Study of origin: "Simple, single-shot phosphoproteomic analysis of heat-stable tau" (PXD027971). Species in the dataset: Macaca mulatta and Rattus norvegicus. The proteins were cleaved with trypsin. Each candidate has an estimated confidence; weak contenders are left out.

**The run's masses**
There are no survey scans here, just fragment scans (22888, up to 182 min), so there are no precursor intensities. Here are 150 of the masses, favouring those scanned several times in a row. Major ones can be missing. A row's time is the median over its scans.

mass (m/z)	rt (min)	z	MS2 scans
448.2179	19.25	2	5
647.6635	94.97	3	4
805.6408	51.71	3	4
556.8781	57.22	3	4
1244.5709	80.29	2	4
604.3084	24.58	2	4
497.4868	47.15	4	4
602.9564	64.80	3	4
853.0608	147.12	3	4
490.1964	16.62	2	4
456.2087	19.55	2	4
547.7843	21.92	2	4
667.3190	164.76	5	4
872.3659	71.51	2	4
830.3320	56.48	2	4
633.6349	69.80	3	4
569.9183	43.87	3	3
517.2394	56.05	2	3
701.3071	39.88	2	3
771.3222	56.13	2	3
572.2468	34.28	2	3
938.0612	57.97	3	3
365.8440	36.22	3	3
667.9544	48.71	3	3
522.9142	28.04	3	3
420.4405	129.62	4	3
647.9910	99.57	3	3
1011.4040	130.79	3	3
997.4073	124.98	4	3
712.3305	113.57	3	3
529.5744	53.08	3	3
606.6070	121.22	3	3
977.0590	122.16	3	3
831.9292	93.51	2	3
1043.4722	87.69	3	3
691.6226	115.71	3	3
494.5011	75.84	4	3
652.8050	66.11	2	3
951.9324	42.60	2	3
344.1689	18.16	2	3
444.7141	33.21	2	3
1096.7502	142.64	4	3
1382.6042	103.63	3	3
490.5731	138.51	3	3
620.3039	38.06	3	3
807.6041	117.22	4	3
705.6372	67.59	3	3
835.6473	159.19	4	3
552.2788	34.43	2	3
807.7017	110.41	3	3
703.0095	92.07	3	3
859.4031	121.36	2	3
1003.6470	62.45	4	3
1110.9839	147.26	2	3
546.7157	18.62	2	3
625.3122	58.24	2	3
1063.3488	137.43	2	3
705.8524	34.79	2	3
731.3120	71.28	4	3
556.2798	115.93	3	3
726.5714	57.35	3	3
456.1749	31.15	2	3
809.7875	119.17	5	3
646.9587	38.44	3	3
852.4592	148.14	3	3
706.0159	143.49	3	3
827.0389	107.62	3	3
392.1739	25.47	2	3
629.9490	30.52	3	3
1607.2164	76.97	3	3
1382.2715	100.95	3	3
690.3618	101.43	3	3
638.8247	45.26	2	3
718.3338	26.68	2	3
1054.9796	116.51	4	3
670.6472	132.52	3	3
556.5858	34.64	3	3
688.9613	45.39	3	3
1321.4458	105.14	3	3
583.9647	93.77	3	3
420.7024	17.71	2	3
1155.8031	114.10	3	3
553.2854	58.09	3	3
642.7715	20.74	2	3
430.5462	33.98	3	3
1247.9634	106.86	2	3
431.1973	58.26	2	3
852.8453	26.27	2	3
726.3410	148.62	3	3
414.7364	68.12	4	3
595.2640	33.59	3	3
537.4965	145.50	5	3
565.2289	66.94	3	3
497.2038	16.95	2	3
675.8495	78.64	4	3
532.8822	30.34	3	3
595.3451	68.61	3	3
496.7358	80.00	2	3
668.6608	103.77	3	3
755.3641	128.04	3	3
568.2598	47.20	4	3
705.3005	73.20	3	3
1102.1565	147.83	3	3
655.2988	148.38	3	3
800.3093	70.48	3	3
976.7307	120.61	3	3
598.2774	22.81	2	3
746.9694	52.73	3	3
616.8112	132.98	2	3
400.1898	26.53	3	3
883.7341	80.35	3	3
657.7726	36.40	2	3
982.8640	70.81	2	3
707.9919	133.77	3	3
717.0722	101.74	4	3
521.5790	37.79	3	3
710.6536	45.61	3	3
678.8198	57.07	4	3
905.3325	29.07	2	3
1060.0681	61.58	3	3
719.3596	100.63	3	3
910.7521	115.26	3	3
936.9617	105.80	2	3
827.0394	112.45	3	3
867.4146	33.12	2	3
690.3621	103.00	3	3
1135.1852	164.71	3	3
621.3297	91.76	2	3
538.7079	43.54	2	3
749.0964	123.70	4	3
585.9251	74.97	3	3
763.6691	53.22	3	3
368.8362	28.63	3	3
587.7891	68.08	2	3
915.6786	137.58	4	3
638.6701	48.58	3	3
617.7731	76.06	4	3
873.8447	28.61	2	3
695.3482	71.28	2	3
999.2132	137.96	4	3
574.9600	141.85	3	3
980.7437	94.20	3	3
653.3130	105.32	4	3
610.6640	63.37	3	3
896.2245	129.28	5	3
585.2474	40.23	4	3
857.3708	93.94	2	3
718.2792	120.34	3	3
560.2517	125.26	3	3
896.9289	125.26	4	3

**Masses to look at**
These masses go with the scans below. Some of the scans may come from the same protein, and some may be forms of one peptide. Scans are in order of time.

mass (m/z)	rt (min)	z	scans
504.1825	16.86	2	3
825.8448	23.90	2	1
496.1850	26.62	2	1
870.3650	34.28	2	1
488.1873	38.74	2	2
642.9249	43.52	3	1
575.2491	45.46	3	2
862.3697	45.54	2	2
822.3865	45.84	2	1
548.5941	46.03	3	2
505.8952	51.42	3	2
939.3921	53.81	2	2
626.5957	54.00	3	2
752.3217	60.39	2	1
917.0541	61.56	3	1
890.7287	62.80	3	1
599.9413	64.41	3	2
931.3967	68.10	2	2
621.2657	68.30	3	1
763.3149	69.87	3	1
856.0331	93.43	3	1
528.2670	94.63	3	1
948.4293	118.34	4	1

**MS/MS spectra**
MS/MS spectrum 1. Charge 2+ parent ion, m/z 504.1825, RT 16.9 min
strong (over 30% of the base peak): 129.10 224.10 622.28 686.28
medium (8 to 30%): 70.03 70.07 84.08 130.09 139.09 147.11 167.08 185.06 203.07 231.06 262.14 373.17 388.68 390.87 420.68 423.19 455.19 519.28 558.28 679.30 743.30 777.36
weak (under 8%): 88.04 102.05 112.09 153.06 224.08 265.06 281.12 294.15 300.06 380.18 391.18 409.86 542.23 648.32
Ion assignments: 70.07 imm(P), 84.08 imm(K-17), 129.10 y1-18, 130.09 y1-17, 147.11 y1, 167.08 b2-98, 224.10 b3-98, 265.06 b2, 281.12 b4-98, 294.15 y2, 388.68 y8-64(2+), 420.68 y8(2+), 455.19 p-98(2+), 542.23 y4, 622.28 y6-64, 679.30 y7-64, 686.28 y6, 743.30 y7
Leading candidate: S[Phospho]PGGSTM[Oxidation]M[Oxidation]K
Match confidence: 99%

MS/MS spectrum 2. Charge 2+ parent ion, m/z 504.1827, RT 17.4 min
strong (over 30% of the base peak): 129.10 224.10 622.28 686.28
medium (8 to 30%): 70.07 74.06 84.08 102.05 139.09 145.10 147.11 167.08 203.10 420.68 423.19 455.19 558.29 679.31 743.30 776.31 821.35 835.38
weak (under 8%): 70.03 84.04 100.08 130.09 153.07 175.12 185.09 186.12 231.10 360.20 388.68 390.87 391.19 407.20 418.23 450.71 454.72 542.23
The same precursor as scan 1. The peaks in common include that scan's y1, y4, y6, y7 and y8(2+).
Ion assignments: 70.07 imm(P), 74.06 imm(T), 84.08 imm(K-17), 129.10 y1-18, 130.09 y1-17, 147.11 y1, 167.08 b2-98, 224.10 b3-98, 388.68 y8-64(2+), 420.68 y8(2+), 455.19 p-98(2+), 542.23 y4, 622.28 y6-64, 679.31 y7-64, 686.28 y6, 743.30 y7
Leading candidate: S[Phospho]PGGSTM[Oxidation]M[Oxidation]K
Match confidence: 99%

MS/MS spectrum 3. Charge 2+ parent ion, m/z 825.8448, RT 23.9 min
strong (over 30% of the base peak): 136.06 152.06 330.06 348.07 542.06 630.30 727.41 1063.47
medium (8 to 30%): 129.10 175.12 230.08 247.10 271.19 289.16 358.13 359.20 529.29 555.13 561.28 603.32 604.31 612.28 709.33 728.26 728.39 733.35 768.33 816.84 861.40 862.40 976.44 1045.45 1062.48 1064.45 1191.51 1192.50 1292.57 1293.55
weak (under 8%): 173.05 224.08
Ion assignments: 173.05 b2, 175.12 y1, 230.08 b3, 289.16 y2, 358.13 b4, 603.32 y5, 768.33 y14(2+), 816.84 p-18(2+), 861.40 y7, 976.44 y8, 1045.45 y9-18, 1063.47 y9, 1192.50 y10, 1293.55 y11
Leading candidate: DGGQTESN[Deamidated]EEGKENR
Match confidence: 80%
Next best: DGGQTESNEEGKEN[Deamidated]R (10%)

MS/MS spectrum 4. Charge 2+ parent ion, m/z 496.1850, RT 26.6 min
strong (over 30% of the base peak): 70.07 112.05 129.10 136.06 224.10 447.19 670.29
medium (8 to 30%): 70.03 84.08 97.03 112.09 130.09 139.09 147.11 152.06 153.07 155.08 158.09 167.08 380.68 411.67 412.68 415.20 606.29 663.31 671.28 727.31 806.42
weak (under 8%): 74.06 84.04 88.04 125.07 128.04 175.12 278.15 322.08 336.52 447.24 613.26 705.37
Relative to scan 1, the neutral mass is about 16.00 Da lighter. The peaks in common include that scan's y1. Shifted by that mass, divided by the ion's charge: that scan's y2 to 278.15, y6 to 670.29, y7 to 727.31, y8(2+) to 412.68.
Ion assignments: 70.07 imm(P), 74.06 imm(T), 84.08 imm(K-17), 129.10 y1-18, 130.09 y1-17, 147.11 y1, 155.08 internal-PG, 167.08 b2-98, 224.10 b3-98, 278.15 y2, 322.08 b3, 380.68 y8-64(2+), 412.68 y8(2+), 447.19 p-98(2+), 606.29 y6-64, 613.26 y5, 663.31 y7-64, 670.29 y6, 727.31 y7
Leading candidate: S[Phospho]PGGSTM[Oxidation]MK
Match confidence: 95%
Next best: S[Phospho]PGGSTMM[Oxidation]K (5%)

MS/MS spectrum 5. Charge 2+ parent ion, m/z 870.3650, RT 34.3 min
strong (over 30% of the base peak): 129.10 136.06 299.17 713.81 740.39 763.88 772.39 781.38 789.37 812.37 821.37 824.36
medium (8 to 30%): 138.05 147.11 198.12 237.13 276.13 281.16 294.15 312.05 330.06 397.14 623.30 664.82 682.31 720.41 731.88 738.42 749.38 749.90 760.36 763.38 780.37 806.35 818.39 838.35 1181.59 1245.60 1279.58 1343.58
Ion assignments: 129.10 y1-18, 147.11 y1, 198.12 b2-18, 276.13 y2-18, 294.15 y2, 299.17 b3-98, 397.14 b3, 623.30 y12-98(2+), 713.81 y13-98(2+), 760.36 y8-64, 806.35 y8-18, 818.39 b7-98, 821.37 p-98(2+), 824.36 y8, 1245.60 y12-98, 1279.58 y12-64, 1343.58 y12
Leading candidate: KST[Phospho]PVRS[Phospho]PGGSTMM[Oxidation]K
Match confidence: 75%
Next best: KST[Phospho]PVRSPGGS[Phospho]TMM[Oxidation]K (5%); KS[Phospho]TPVRS[Phospho]PGGSTMM[Oxidation]K (5%); other (15%)

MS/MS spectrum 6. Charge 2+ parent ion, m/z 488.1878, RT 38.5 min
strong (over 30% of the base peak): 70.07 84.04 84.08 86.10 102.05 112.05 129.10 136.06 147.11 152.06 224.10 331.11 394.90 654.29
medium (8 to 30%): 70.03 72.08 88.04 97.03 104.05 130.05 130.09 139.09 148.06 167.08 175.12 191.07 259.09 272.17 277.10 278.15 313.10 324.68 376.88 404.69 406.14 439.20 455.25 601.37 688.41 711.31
Relative to scan 4, the neutral mass is about 15.99 Da lighter. Recurring here: that scan's y1 and y2. Shifted by that mass, divided by the ion's charge: scan 4's y6 to 654.29, y7 to 711.31, y8(2+) to 404.69.
Ion assignments: 70.07 imm(P), 84.08 imm(K-17), 104.05 imm(M), 129.10 y1-18, 130.09 y1-17, 147.11 y1, 167.08 b2-98, 224.10 b3-98, 278.15 y2, 404.69 y8(2+), 439.20 p-98(2+), 654.29 y6, 711.31 y7
Leading candidate: S[Phospho]PGGSTMMK
Match confidence: 99%

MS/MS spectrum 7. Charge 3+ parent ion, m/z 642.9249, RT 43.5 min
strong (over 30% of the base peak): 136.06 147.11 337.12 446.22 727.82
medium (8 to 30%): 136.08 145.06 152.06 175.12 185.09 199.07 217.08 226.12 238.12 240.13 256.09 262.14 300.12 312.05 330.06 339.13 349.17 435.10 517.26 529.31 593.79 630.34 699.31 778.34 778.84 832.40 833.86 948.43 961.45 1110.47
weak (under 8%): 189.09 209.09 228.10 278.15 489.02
Ion assignments: 145.06 b2, 147.11 y1, 185.09 internal-PS, 189.09 internal-SE-28, 199.07 internal-SE-18, 217.08 internal-SE, 256.09 b3-18, 262.14 y2, 300.12 internal-PSD, 349.17 y3, 446.22 y4, 517.26 y5, 630.34 y6, 699.31 y13-98(2+), 727.82 y14-98(2+), 778.34 y15-98(2+), 778.84 y15-98(2+) 13C, 832.40 y8, 961.45 y9
Leading candidate: GSETGS[Phospho]ETHESDLAPSDK
Match confidence: 75%
Next best: GSETGSET[Phospho]HESDLAPSDK (25%)

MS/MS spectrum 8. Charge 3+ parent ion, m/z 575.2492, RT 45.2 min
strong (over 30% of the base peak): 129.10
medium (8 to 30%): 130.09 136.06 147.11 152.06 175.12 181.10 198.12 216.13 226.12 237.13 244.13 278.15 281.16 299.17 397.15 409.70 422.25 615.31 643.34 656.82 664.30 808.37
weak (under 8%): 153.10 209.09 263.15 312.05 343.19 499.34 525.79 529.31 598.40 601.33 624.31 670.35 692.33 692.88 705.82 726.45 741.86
Ion assignments: 129.10 y1-18, 130.09 y1-17, 147.11 y1, 198.12 b2-18, 216.13 b2, 278.15 y2, 299.17 b3-98, 397.15 b3, 409.70 b7-98(2+), 615.31 y12-98(2+), 664.30 y12(2+), 705.82 y13-98(2+), 808.37 y8
Leading candidate: KST[Phospho]PVRS[Phospho]PGGSTMMK
Match confidence: 90%

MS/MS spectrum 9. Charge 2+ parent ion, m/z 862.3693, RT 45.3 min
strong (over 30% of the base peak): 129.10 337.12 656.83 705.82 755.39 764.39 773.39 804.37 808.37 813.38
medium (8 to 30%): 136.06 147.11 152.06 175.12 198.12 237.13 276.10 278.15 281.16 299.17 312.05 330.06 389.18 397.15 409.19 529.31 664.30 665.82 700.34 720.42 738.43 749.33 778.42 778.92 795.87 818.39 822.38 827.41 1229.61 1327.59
Same neutral mass as scan 8, at another charge and at about the same time. The peaks in common include that scan's b3, y1, y2, y8 and y12(2+).
Ion assignments: 129.10 y1-18, 147.11 y1, 198.12 b2-18, 278.15 y2, 299.17 b3-98, 397.15 b3, 409.19 y3, 664.30 y12(2+), 705.82 y13-98(2+), 749.33 y14-98(2+), 808.37 y8, 813.38 p-98(2+), 818.39 b7-98, 1229.61 y12-98, 1327.59 y12
Leading candidate: KST[Phospho]PVRS[Phospho]PGGSTMMK
Match confidence: 90%
Next best: KS[Phospho]TPVRS[Phospho]PGGSTMMK (10%)

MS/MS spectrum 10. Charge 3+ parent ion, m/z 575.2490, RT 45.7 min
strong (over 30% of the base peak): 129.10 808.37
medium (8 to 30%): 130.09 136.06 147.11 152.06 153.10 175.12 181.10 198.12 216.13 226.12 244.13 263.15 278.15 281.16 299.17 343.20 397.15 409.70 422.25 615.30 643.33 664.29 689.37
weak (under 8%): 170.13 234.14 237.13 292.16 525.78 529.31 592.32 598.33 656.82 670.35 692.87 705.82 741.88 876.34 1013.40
Same precursor as scan 8. Recurring here: scan 8's b2, b3, y1, y2, y8 and y12(2+).
Ion assignments: 129.10 y1-18, 130.09 y1-17, 147.11 y1, 198.12 b2-18, 216.13 b2, 278.15 y2, 299.17 b3-98, 397.15 b3, 409.70 b7-98(2+), 615.30 y12-98(2+), 664.29 y12(2+), 808.37 y8
Leading candidate: KST[Phospho]PVRS[Phospho]PGGSTMMK
Match confidence: 90%

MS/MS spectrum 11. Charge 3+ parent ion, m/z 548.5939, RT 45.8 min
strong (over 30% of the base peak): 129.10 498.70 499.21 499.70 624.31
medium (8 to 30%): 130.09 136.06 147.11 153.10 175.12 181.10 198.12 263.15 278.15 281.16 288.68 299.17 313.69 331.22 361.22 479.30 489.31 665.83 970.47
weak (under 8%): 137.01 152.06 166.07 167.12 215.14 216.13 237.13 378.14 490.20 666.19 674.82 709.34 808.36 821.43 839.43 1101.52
Relative to scan 9, this peptide measures about 79.96 Da lighter. The peaks in common include scan 9's y1, y2 and y8. Moved by the same mass, divided by the ion's charge: that scan's y12(2+) to 624.31.
Ion assignments: 129.10 y1-18, 130.09 y1-17, 147.11 y1, 198.12 b2-18, 216.13 b2, 278.15 y2, 299.17 b3-98, 378.14 internal-T[Phospho]PV, 624.31 y12(2+), 665.83 y13-98(2+), 709.34 y14-98(2+), 808.36 y8
Leading candidate: KST[Phospho]PVRSPGGSTMMK
Match confidence: 90%

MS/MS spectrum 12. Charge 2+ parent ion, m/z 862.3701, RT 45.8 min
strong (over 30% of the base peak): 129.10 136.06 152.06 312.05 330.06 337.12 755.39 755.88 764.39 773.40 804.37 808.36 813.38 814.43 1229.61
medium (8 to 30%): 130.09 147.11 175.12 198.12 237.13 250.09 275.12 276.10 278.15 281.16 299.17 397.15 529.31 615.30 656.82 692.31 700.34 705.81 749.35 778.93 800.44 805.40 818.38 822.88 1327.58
Same neutral mass as scan 8, at another charge. Recurring here: scan 8's b3, y1, y2 and y8.
Ion assignments: 129.10 y1-18, 130.09 y1-17, 147.11 y1, 198.12 b2-18, 278.15 y2, 299.17 b3-98, 397.15 b3, 615.30 y12-98(2+), 705.81 y13-98(2+), 808.36 y8, 813.38 p-98(2+), 818.38 b7-98, 1229.61 y12-98, 1327.58 y12
Leading candidate: KST[Phospho]PVRS[Phospho]PGGSTMMK
Match confidence: 75%
Next best: KS[Phospho]TPVRS[Phospho]PGGSTMMK (10%)

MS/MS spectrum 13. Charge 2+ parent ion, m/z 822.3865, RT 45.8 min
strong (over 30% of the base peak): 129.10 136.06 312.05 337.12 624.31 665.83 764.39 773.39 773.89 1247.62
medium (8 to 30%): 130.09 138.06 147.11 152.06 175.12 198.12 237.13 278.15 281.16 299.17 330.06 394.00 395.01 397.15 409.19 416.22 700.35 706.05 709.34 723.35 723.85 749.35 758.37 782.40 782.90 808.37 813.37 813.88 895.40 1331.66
The same neutral mass as scan 11, at another charge and at about the same time. The peaks in common include scan 11's y1, y2, y8 and y12(2+).
Ion assignments: 129.10 y1-18, 130.09 y1-17, 147.11 y1, 198.12 b2-18, 278.15 y2, 299.17 b3-98, 397.15 b3, 409.19 y3, 624.31 y12(2+), 665.83 y13-98(2+), 709.34 y14-98(2+), 773.39 p-98(2+), 773.89 p-98(2+) 13C, 808.37 y8, 813.37 p-18(2+), 813.88 p-18(2+) 13C, 895.40 y9, 1247.62 y12
Leading candidate: KST[Phospho]PVRSPGGSTMMK
Match confidence: 95%

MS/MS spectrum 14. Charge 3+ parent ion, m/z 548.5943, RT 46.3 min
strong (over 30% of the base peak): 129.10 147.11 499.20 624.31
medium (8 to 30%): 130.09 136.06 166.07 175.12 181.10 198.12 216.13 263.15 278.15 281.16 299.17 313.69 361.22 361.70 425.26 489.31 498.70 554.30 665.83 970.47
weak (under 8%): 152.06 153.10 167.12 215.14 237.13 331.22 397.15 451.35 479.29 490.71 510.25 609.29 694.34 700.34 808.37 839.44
Same precursor as scan 11. The peaks in common include scan 11's b2, y1, y2, y8 and y12(2+).
Ion assignments: 129.10 y1-18, 130.09 y1-17, 147.11 y1, 198.12 b2-18, 216.13 b2, 278.15 y2, 299.17 b3-98, 397.15 b3, 609.29 b12-18(2+), 624.31 y12(2+), 665.83 y13-98(2+), 700.34 b14-98(2+), 808.37 y8
Leading candidate: KST[Phospho]PVRSPGGSTMMK
Match confidence: 90%

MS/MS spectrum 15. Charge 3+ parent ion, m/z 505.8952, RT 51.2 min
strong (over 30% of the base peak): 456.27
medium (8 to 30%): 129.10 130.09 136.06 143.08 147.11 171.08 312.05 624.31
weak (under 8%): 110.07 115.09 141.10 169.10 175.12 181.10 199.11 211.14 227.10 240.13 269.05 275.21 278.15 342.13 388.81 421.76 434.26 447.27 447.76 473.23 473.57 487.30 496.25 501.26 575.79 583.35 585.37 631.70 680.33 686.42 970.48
Against scan 13, the neutral mass is about 128.09 Da lighter. Shared peaks include that scan's y1, y2 and y12(2+). Moved by the same mass: that scan's b3 to 269.05 (b2 here).
Ion assignments: 129.10 y1-18, 130.09 y1-17, 147.11 y1, 171.08 b2-98, 269.05 b2, 278.15 y2, 473.23 p-98(3+), 473.57 p-98(3+) 13C, 575.79 y11(2+), 624.31 y12(2+)
Leading candidate: ST[Phospho]PVRSPGGSTMMK
Match confidence: 65%
Next best: S[Phospho]TPVRSPGGSTMMK (25%)

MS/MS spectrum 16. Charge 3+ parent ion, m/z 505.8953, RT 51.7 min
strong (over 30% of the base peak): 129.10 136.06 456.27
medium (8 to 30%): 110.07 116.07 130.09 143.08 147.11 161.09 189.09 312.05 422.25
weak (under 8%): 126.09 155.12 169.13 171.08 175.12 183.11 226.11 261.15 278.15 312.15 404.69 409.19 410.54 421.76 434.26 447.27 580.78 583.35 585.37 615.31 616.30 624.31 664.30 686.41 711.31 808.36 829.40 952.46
Compared with scan 13, this peptide measures about 128.09 Da lighter. Shared peaks include scan 13's y1, y2, y3 and y8.
Ion assignments: 129.10 y1-18, 130.09 y1-17, 147.11 y1, 161.09 a2, 171.08 b2-18, 189.09 b2, 278.15 y2, 404.69 y8(2+), 409.19 y3, 615.31 y12-98(2+), 664.30 y12(2+), 711.31 y7, 808.36 y8
Leading candidate: STPVRS[Phospho]PGGSTMMK
Match confidence: 90%

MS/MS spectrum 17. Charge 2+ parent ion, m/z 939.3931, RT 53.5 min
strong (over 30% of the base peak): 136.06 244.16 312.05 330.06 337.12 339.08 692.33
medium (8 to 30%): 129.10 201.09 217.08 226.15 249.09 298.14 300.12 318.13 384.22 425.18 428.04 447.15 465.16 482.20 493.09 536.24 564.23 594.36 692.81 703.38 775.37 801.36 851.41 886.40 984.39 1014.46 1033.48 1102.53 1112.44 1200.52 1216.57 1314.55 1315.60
Ion assignments: 129.10 y1-18, 217.08 b2, 226.15 y2-18, 244.16 y2, 300.12 b3-18, 318.13 b3, 384.22 y4-98, 425.18 y3, 447.15 b4-18, 465.16 b4, 482.20 y4, 536.24 a5, 564.23 b5, 594.36 y6-98, 692.33 y6, 775.37 y7-98, 984.39 y8-17, 1102.53 y10-98, 1112.44 y9-17, 1200.52 y10, 1216.57 y11-98, 1314.55 y11
Leading candidate: SETM[Oxidation]VNAQQT[Phospho]PLGT[Phospho]PK
Match confidence: 99%

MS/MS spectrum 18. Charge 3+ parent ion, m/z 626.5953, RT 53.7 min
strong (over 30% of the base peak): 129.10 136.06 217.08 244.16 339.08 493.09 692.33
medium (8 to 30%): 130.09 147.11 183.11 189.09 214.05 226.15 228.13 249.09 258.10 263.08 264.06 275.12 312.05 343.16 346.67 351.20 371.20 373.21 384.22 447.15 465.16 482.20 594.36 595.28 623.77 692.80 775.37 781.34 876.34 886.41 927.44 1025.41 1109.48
Same neutral mass as scan 17, in a different charge state and at about the same time. Recurring here: scan 17's b2, b4, y2, y4 and y6.
Ion assignments: 129.10 y1-18, 130.09 y1-17, 147.11 y1, 189.09 a2, 217.08 b2, 226.15 y2-18, 244.16 y2, 346.67 y6(2+), 384.22 y4-98, 447.15 b4-18, 465.16 b4, 482.20 y4, 594.36 y6-98, 595.28 y5, 692.33 y6, 775.37 y7-98
Leading candidate: SETM[Oxidation]VNAQQT[Phospho]PLGT[Phospho]PK
Match confidence: 99%

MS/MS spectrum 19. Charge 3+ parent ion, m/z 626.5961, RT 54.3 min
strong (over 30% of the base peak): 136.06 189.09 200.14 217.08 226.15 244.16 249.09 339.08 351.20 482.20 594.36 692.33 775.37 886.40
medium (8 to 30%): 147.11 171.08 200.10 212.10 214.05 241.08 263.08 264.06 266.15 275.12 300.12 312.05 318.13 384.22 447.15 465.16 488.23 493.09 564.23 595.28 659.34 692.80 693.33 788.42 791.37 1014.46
The same precursor as scan 18. The peaks in common include that scan's b2, b4, y1, y2, y4, y5 and y6.
Ion assignments: 147.11 y1, 189.09 a2, 200.10 internal-AQ, 217.08 b2, 226.15 y2-18, 244.16 y2, 249.09 internal-TM[Oxidation], 300.12 b3-18, 318.13 b3, 384.22 y4-98, 447.15 b4-18, 465.16 b4, 482.20 y4, 564.23 b5, 594.36 y6-98, 595.28 y5, 692.33 y6, 775.37 y7-98
Leading candidate: SETM[Oxidation]VNAQQT[Phospho]PLGT[Phospho]PK
Match confidence: 99%

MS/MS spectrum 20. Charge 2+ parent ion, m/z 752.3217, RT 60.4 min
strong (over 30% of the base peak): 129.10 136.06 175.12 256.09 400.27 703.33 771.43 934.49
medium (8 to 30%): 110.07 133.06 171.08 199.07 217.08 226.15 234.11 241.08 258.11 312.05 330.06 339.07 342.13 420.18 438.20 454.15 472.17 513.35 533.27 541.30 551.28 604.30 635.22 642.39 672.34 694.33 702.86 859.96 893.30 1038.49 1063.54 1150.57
Ion assignments: 175.12 y1, 199.07 b2-98, 217.08 internal-SE, 226.15 internal-PK, 256.09 b3-98, 400.27 y3, 472.17 b5-98, 513.35 y4, 604.30 y10(2+), 635.22 b6-98, 642.39 y5, 703.33 p-98(2+), 771.43 y6, 934.49 y7, 1063.54 y8, 1150.57 y9
Leading candidate: S[Phospho]EGSEYEEIPKR
Match confidence: 50%
Next best: S[Phospho]EGSEYEELPKR (50%)

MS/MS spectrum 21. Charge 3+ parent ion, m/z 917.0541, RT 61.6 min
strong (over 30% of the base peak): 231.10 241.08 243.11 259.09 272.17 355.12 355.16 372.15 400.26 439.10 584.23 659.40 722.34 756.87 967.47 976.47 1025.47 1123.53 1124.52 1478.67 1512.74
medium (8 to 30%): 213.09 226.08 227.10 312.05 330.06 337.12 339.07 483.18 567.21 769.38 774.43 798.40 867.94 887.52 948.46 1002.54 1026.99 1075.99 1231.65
Ion assignments: 231.10 a2, 241.08 b2-18, 243.11 internal-NQ, 259.09 b2, 272.17 y2, 355.12 b3-18, 372.15 internal-ENQ, 400.26 y3, 483.18 b4-18, 584.23 b5-18, 659.40 y5, 756.87 y13-98(2+), 774.43 y6, 887.52 y7, 1002.54 y8, 1025.47 y18-98(2+), 1075.99 y19-98(2+), 1231.65 y10, 1512.74 y13-98
Leading candidate: EENQTGPTTT[Phospho]PS[Phospho]DTQDLDMKKPR
Match confidence: 60%
Next best: EENQTGPT[Phospho]TTPS[Phospho]DTQDLDMKKPR (20%); EENQTGPTT[Phospho]TPS[Phospho]DTQDLDMKKPR (15%)

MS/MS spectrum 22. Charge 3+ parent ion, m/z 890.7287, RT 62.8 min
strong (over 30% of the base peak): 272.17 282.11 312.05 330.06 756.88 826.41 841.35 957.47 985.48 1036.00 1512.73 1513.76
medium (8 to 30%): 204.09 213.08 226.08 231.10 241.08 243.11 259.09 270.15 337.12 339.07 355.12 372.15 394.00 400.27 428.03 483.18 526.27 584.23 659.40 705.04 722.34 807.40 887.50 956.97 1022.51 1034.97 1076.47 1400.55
Ion assignments: 231.10 a2, 241.08 b2-18, 243.11 internal-NQ, 259.09 b2, 272.17 y2, 355.12 b3-18, 372.15 internal-ENQ, 400.27 y3, 483.18 b4-18, 584.23 b5-18, 659.40 y5, 756.88 y13-98(2+), 807.40 y14-98(2+), 887.50 y7, 956.97 y17-98(2+), 957.47 y17-98(2+) 13C, 985.48 y18-98(2+), 1036.00 y19-98(2+), 1076.47 y19-17(2+), 1512.73 y13-98
Leading candidate: EENQTGPTTTPS[Phospho]DTQDLDMKKPR via the M+1 peak
Match confidence: 65%
Next best: EENQTGPTTTPSDT[Phospho]QDLDMKKPR via the M+1 peak (25%)

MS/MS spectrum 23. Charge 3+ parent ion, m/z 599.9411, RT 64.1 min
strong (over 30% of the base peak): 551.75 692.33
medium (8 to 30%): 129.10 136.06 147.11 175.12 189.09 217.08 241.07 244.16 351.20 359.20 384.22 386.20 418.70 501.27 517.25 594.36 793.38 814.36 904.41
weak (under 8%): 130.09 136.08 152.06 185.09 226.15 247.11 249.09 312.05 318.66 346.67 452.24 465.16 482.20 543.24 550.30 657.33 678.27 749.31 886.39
Relative to scan 18, the neutral mass is about 79.96 Da lighter. The peaks in common include that scan's b2, b4, y1, y2, y4, y6 and y6(2+).
Ion assignments: 129.10 y1-18, 130.09 y1-17, 147.11 y1, 189.09 a2, 217.08 b2, 226.15 y2-18, 244.16 y2, 346.67 y6(2+), 384.22 y4-98, 465.16 b4, 482.20 y4, 594.36 y6-98, 678.27 b6, 692.33 y6, 749.31 b7, 793.38 y7, 904.41 y8-17
Leading candidate: SETM[Oxidation]VNAQQTPLGT[Phospho]PK
Match confidence: 99%

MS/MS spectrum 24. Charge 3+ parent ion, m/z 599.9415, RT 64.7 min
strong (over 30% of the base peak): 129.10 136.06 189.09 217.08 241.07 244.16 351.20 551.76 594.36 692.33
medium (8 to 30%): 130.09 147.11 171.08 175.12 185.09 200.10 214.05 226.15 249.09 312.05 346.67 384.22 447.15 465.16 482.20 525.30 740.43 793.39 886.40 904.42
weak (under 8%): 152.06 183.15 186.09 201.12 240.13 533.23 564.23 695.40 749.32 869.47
Same precursor as scan 23. Shared peaks include that scan's b4, b7, y1, y2, y4, y6, y6(2+) and y7.
Ion assignments: 129.10 y1-18, 130.09 y1-17, 147.11 y1, 186.09 internal-NA, 189.09 a2, 200.10 internal-AQ, 217.08 b2, 226.15 y2-18, 244.16 y2, 249.09 internal-TM[Oxidation], 346.67 y6(2+), 384.22 y4-98, 447.15 b4-18, 465.16 b4, 482.20 y4, 551.76 y10-18(2+), 564.23 b5, 594.36 y6-98, 692.33 y6, 695.40 y7-98, 749.32 b7, 793.39 y7, 904.42 y8-17
Leading candidate: SETM[Oxidation]VNAQQTPLGT[Phospho]PK
Match confidence: 99%

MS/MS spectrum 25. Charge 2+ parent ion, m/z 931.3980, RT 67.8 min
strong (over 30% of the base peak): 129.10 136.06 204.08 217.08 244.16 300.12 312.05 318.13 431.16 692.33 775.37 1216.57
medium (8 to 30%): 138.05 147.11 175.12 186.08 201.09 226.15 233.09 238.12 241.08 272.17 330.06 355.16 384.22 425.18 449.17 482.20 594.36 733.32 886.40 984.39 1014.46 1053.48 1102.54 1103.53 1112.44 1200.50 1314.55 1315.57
Compared with scan 18, the neutral mass is about 15.98 Da lighter. Shared peaks include that scan's b2, y1, y2, y4 and y6. Moved by the same mass: that scan's b4 to 449.17.
Ion assignments: 129.10 y1-18, 147.11 y1, 217.08 b2, 226.15 y2-18, 233.09 internal-TM, 244.16 y2, 300.12 b3-18, 318.13 b3, 384.22 y4-98, 425.18 y3, 431.16 b4-18, 449.17 b4, 482.20 y4, 594.36 y6-98, 692.33 y6, 733.32 b7, 775.37 y7-98, 984.39 y8-17, 1112.44 y9-17, 1200.50 y10, 1216.57 y11-98, 1314.55 y11
Leading candidate: SETMVNAQQT[Phospho]PLGT[Phospho]PK
Match confidence: 99%

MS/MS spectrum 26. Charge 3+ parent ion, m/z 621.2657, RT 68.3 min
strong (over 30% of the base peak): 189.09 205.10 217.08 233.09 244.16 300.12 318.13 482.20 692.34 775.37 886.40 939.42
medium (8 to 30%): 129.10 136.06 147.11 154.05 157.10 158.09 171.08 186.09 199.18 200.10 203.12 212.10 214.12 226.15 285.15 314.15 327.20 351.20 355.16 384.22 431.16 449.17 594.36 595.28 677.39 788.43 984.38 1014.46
Same neutral mass as scan 25, at another charge and at about the same time. Shared peaks include that scan's b2, b3, y1, y2, y4 and y6.
Ion assignments: 129.10 y1-18, 147.11 y1, 158.09 internal-NA-28, 186.09 internal-NA, 189.09 a2, 200.10 internal-AQ, 205.10 internal-TM-28, 214.12 internal-VN, 217.08 b2, 226.15 y2-18, 233.09 internal-TM, 244.16 y2, 285.15 internal-VNA, 300.12 b3-18, 314.15 internal-NAQ, 318.13 b3, 327.20 y3-98, 384.22 y4-98, 431.16 b4-18, 482.20 y4, 594.36 y6-98, 595.28 y5, 692.34 y6, 775.37 y7-98, 984.38 y8-17
Leading candidate: SETMVNAQQT[Phospho]PLGT[Phospho]PK
Match confidence: 99%

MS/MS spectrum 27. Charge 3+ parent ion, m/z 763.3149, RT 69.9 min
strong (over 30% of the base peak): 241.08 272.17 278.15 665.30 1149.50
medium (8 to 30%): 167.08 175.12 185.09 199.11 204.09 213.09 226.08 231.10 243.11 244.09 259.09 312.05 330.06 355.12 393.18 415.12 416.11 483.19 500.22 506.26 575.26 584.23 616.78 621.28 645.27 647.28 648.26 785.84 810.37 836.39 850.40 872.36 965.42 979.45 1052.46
Ion assignments: 167.08 internal-PS-18, 185.09 internal-PS, 199.11 internal-PT, 226.08 internal-EN-18, 231.10 a2, 241.08 b2-18, 243.11 internal-NQ, 244.09 internal-EN, 259.09 b2, 278.15 y2, 355.12 b3-18, 393.18 y3, 483.19 b4-18, 506.26 y4, 575.26 y10(2+), 584.23 b5-18, 616.78 y11-98(2+), 621.28 y5, 850.40 y7, 965.42 y8, 1052.46 y9, 1149.50 y10
Leading candidate: EENQTGPTTT[Phospho]PSDTQDLDMK
Match confidence: 75%
Next best: EENQTGPT[Phospho]TTPSDTQDLDMK (10%); EENQTGPTT[Phospho]TPSDTQDLDMK (5%)

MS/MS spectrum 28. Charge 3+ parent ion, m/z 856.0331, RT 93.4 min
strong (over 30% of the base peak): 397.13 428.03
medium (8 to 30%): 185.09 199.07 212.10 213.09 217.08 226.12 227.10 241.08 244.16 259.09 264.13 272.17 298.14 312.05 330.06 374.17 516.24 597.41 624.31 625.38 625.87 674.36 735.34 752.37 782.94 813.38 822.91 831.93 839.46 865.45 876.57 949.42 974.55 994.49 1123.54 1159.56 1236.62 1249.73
Ion assignments: 185.09 b2, 244.16 y2, 624.31 y5, 735.34 y6-17, 752.37 y6, 865.45 y7, 994.49 y8, 1123.54 y9, 1236.62 y10
Leading candidate: SPSSEETEAGS[Phospho]STLEELQENHPK
Match confidence: 20%
Next best: SPSS[Phospho]EETEAGSSTLEELQENHPK (20%); SPS[Phospho]SEETEAGSSTLEELQENHPK (15%); SPSSEETEAGSS[Phospho]TLEELQENHPK (15%); other (30%)

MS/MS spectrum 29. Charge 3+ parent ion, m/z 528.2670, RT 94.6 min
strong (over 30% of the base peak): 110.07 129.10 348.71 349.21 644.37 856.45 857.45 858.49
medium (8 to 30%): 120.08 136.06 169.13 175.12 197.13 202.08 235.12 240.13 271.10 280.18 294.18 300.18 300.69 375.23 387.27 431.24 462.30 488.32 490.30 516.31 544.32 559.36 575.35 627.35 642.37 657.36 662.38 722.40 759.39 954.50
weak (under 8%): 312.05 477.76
Ion assignments: 175.12 y1, 202.08 b2, 271.10 b3-98, 375.23 y3, 488.32 y4, 575.35 y5, 642.37 y12-98(2+), 644.37 y6-18, 662.38 y6
Leading candidate: SNS[Phospho]VEKPVSSLLSR
Match confidence: 50%
Next best: SNS[Phospho]VEKPVSSILSR (50%)

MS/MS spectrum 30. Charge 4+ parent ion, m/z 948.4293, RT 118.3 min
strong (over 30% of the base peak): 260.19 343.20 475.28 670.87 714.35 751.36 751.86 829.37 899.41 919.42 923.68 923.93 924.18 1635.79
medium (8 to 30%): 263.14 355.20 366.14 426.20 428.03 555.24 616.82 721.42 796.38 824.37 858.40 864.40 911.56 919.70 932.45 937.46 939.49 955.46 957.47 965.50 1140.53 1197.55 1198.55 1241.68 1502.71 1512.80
Ion assignments: 263.14 b2, 343.20 y3, 426.20 b3, 714.35 y7, 796.38 a6, 824.37 b6, 829.37 y8, 919.42 b7-18, 923.68 p-98(4+), 923.93 p-98(4+) 13C, 924.18 p-98(4+) 13C2, 937.46 b7, 955.46 b15(2+), 957.47 y9, 1140.53 y12-98, 1197.55 y13-98, 1198.55 b21(2+)
Leading candidate: VYYFNHITNASQWERPSGGSTVGGGS[Phospho]KN[Deamidated]GQGEPAR via the M+1 peak
Match confidence: 90%

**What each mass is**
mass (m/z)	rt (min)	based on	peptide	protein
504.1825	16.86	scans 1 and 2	S[Phospho]PGGSTM[Oxidation]M[Oxidation]K	Palm
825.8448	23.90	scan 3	DGGQTESN[Deamidated]EEGKENR (site uncertain)	UBA domain-containing protein (G7MDT8)
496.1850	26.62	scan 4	S[Phospho]PGGSTM[Oxidation]MK (site uncertain)	Palm
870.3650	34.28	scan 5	KST[Phospho]PVRS[Phospho]PGGSTMM[Oxidation]K (site uncertain)	Palm
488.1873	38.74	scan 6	S[Phospho]PGGSTMMK	Palm
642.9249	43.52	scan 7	GSETGS[Phospho]ETHESDLAPSDK (site uncertain)	PRRC2A
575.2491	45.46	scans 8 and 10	KST[Phospho]PVRS[Phospho]PGGSTMMK	Palm
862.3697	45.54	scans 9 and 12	KST[Phospho]PVRS[Phospho]PGGSTMMK (site uncertain)	Palm
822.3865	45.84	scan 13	KST[Phospho]PVRSPGGSTMMK	Palm
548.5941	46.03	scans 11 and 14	KST[Phospho]PVRSPGGSTMMK	Palm
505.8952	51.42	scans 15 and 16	STPVRS[Phospho]PGGSTMMK	Palm
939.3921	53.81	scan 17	SETM[Oxidation]VNAQQT[Phospho]PLGT[Phospho]PK	Palm
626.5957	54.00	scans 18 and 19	SETM[Oxidation]VNAQQT[Phospho]PLGT[Phospho]PK	Palm
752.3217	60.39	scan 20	S[Phospho]EGSEYEEIPKR (I or L uncertain)	PRRC2A
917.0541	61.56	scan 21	EENQTGPTTT[Phospho]PS[Phospho]DTQDLDMKKPR (site uncertain)	Palm
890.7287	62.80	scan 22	EENQTGPTTTPS[Phospho]DTQDLDMKKPR via the M+1 peak (site uncertain)	Palm
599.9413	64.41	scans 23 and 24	SETM[Oxidation]VNAQQTPLGT[Phospho]PK	Palm
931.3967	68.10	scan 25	SETMVNAQQT[Phospho]PLGT[Phospho]PK	Palm
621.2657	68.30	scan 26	SETMVNAQQT[Phospho]PLGT[Phospho]PK	Palm
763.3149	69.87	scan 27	EENQTGPTTT[Phospho]PSDTQDLDMK (site uncertain)	Palm
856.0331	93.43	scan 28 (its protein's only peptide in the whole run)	SPSSEETEAGS[Phospho]STLEELQENHPK (only a guess)	Uri1, if the peptide is right (rests on one peptide)
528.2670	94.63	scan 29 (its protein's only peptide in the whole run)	SNS[Phospho]VEKPVSSLLSR (I or L uncertain)	Evl (rests on one peptide)
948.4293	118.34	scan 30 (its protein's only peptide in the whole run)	VYYFNHITNASQWERPSGGSTVGGGS[Phospho]KN[Deamidated]GQGEPAR via the M+1 peak	Pin1 (rests on one peptide)

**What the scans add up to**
- Scans 1, 2, 4, 5, 6, 8, 9, 10, 11, 12, 13, 14, 15, 16, 17, 18, 19, 21, 22, 23, 24, 25, 26 and 27: 6 peptides of Paralemmin-1 (Palm, Q920Q0, Rattus norvegicus). These scans cover residues 132-147, 151-165 and 354-376 of its 383 residues.
- Scans 7 and 20: 2 peptides of Protein PRRC2A (PRRC2A, Q5TM26, Macaca mulatta). These scans cover residues 1092-1103 and 1108-1125 of its 2160 residues.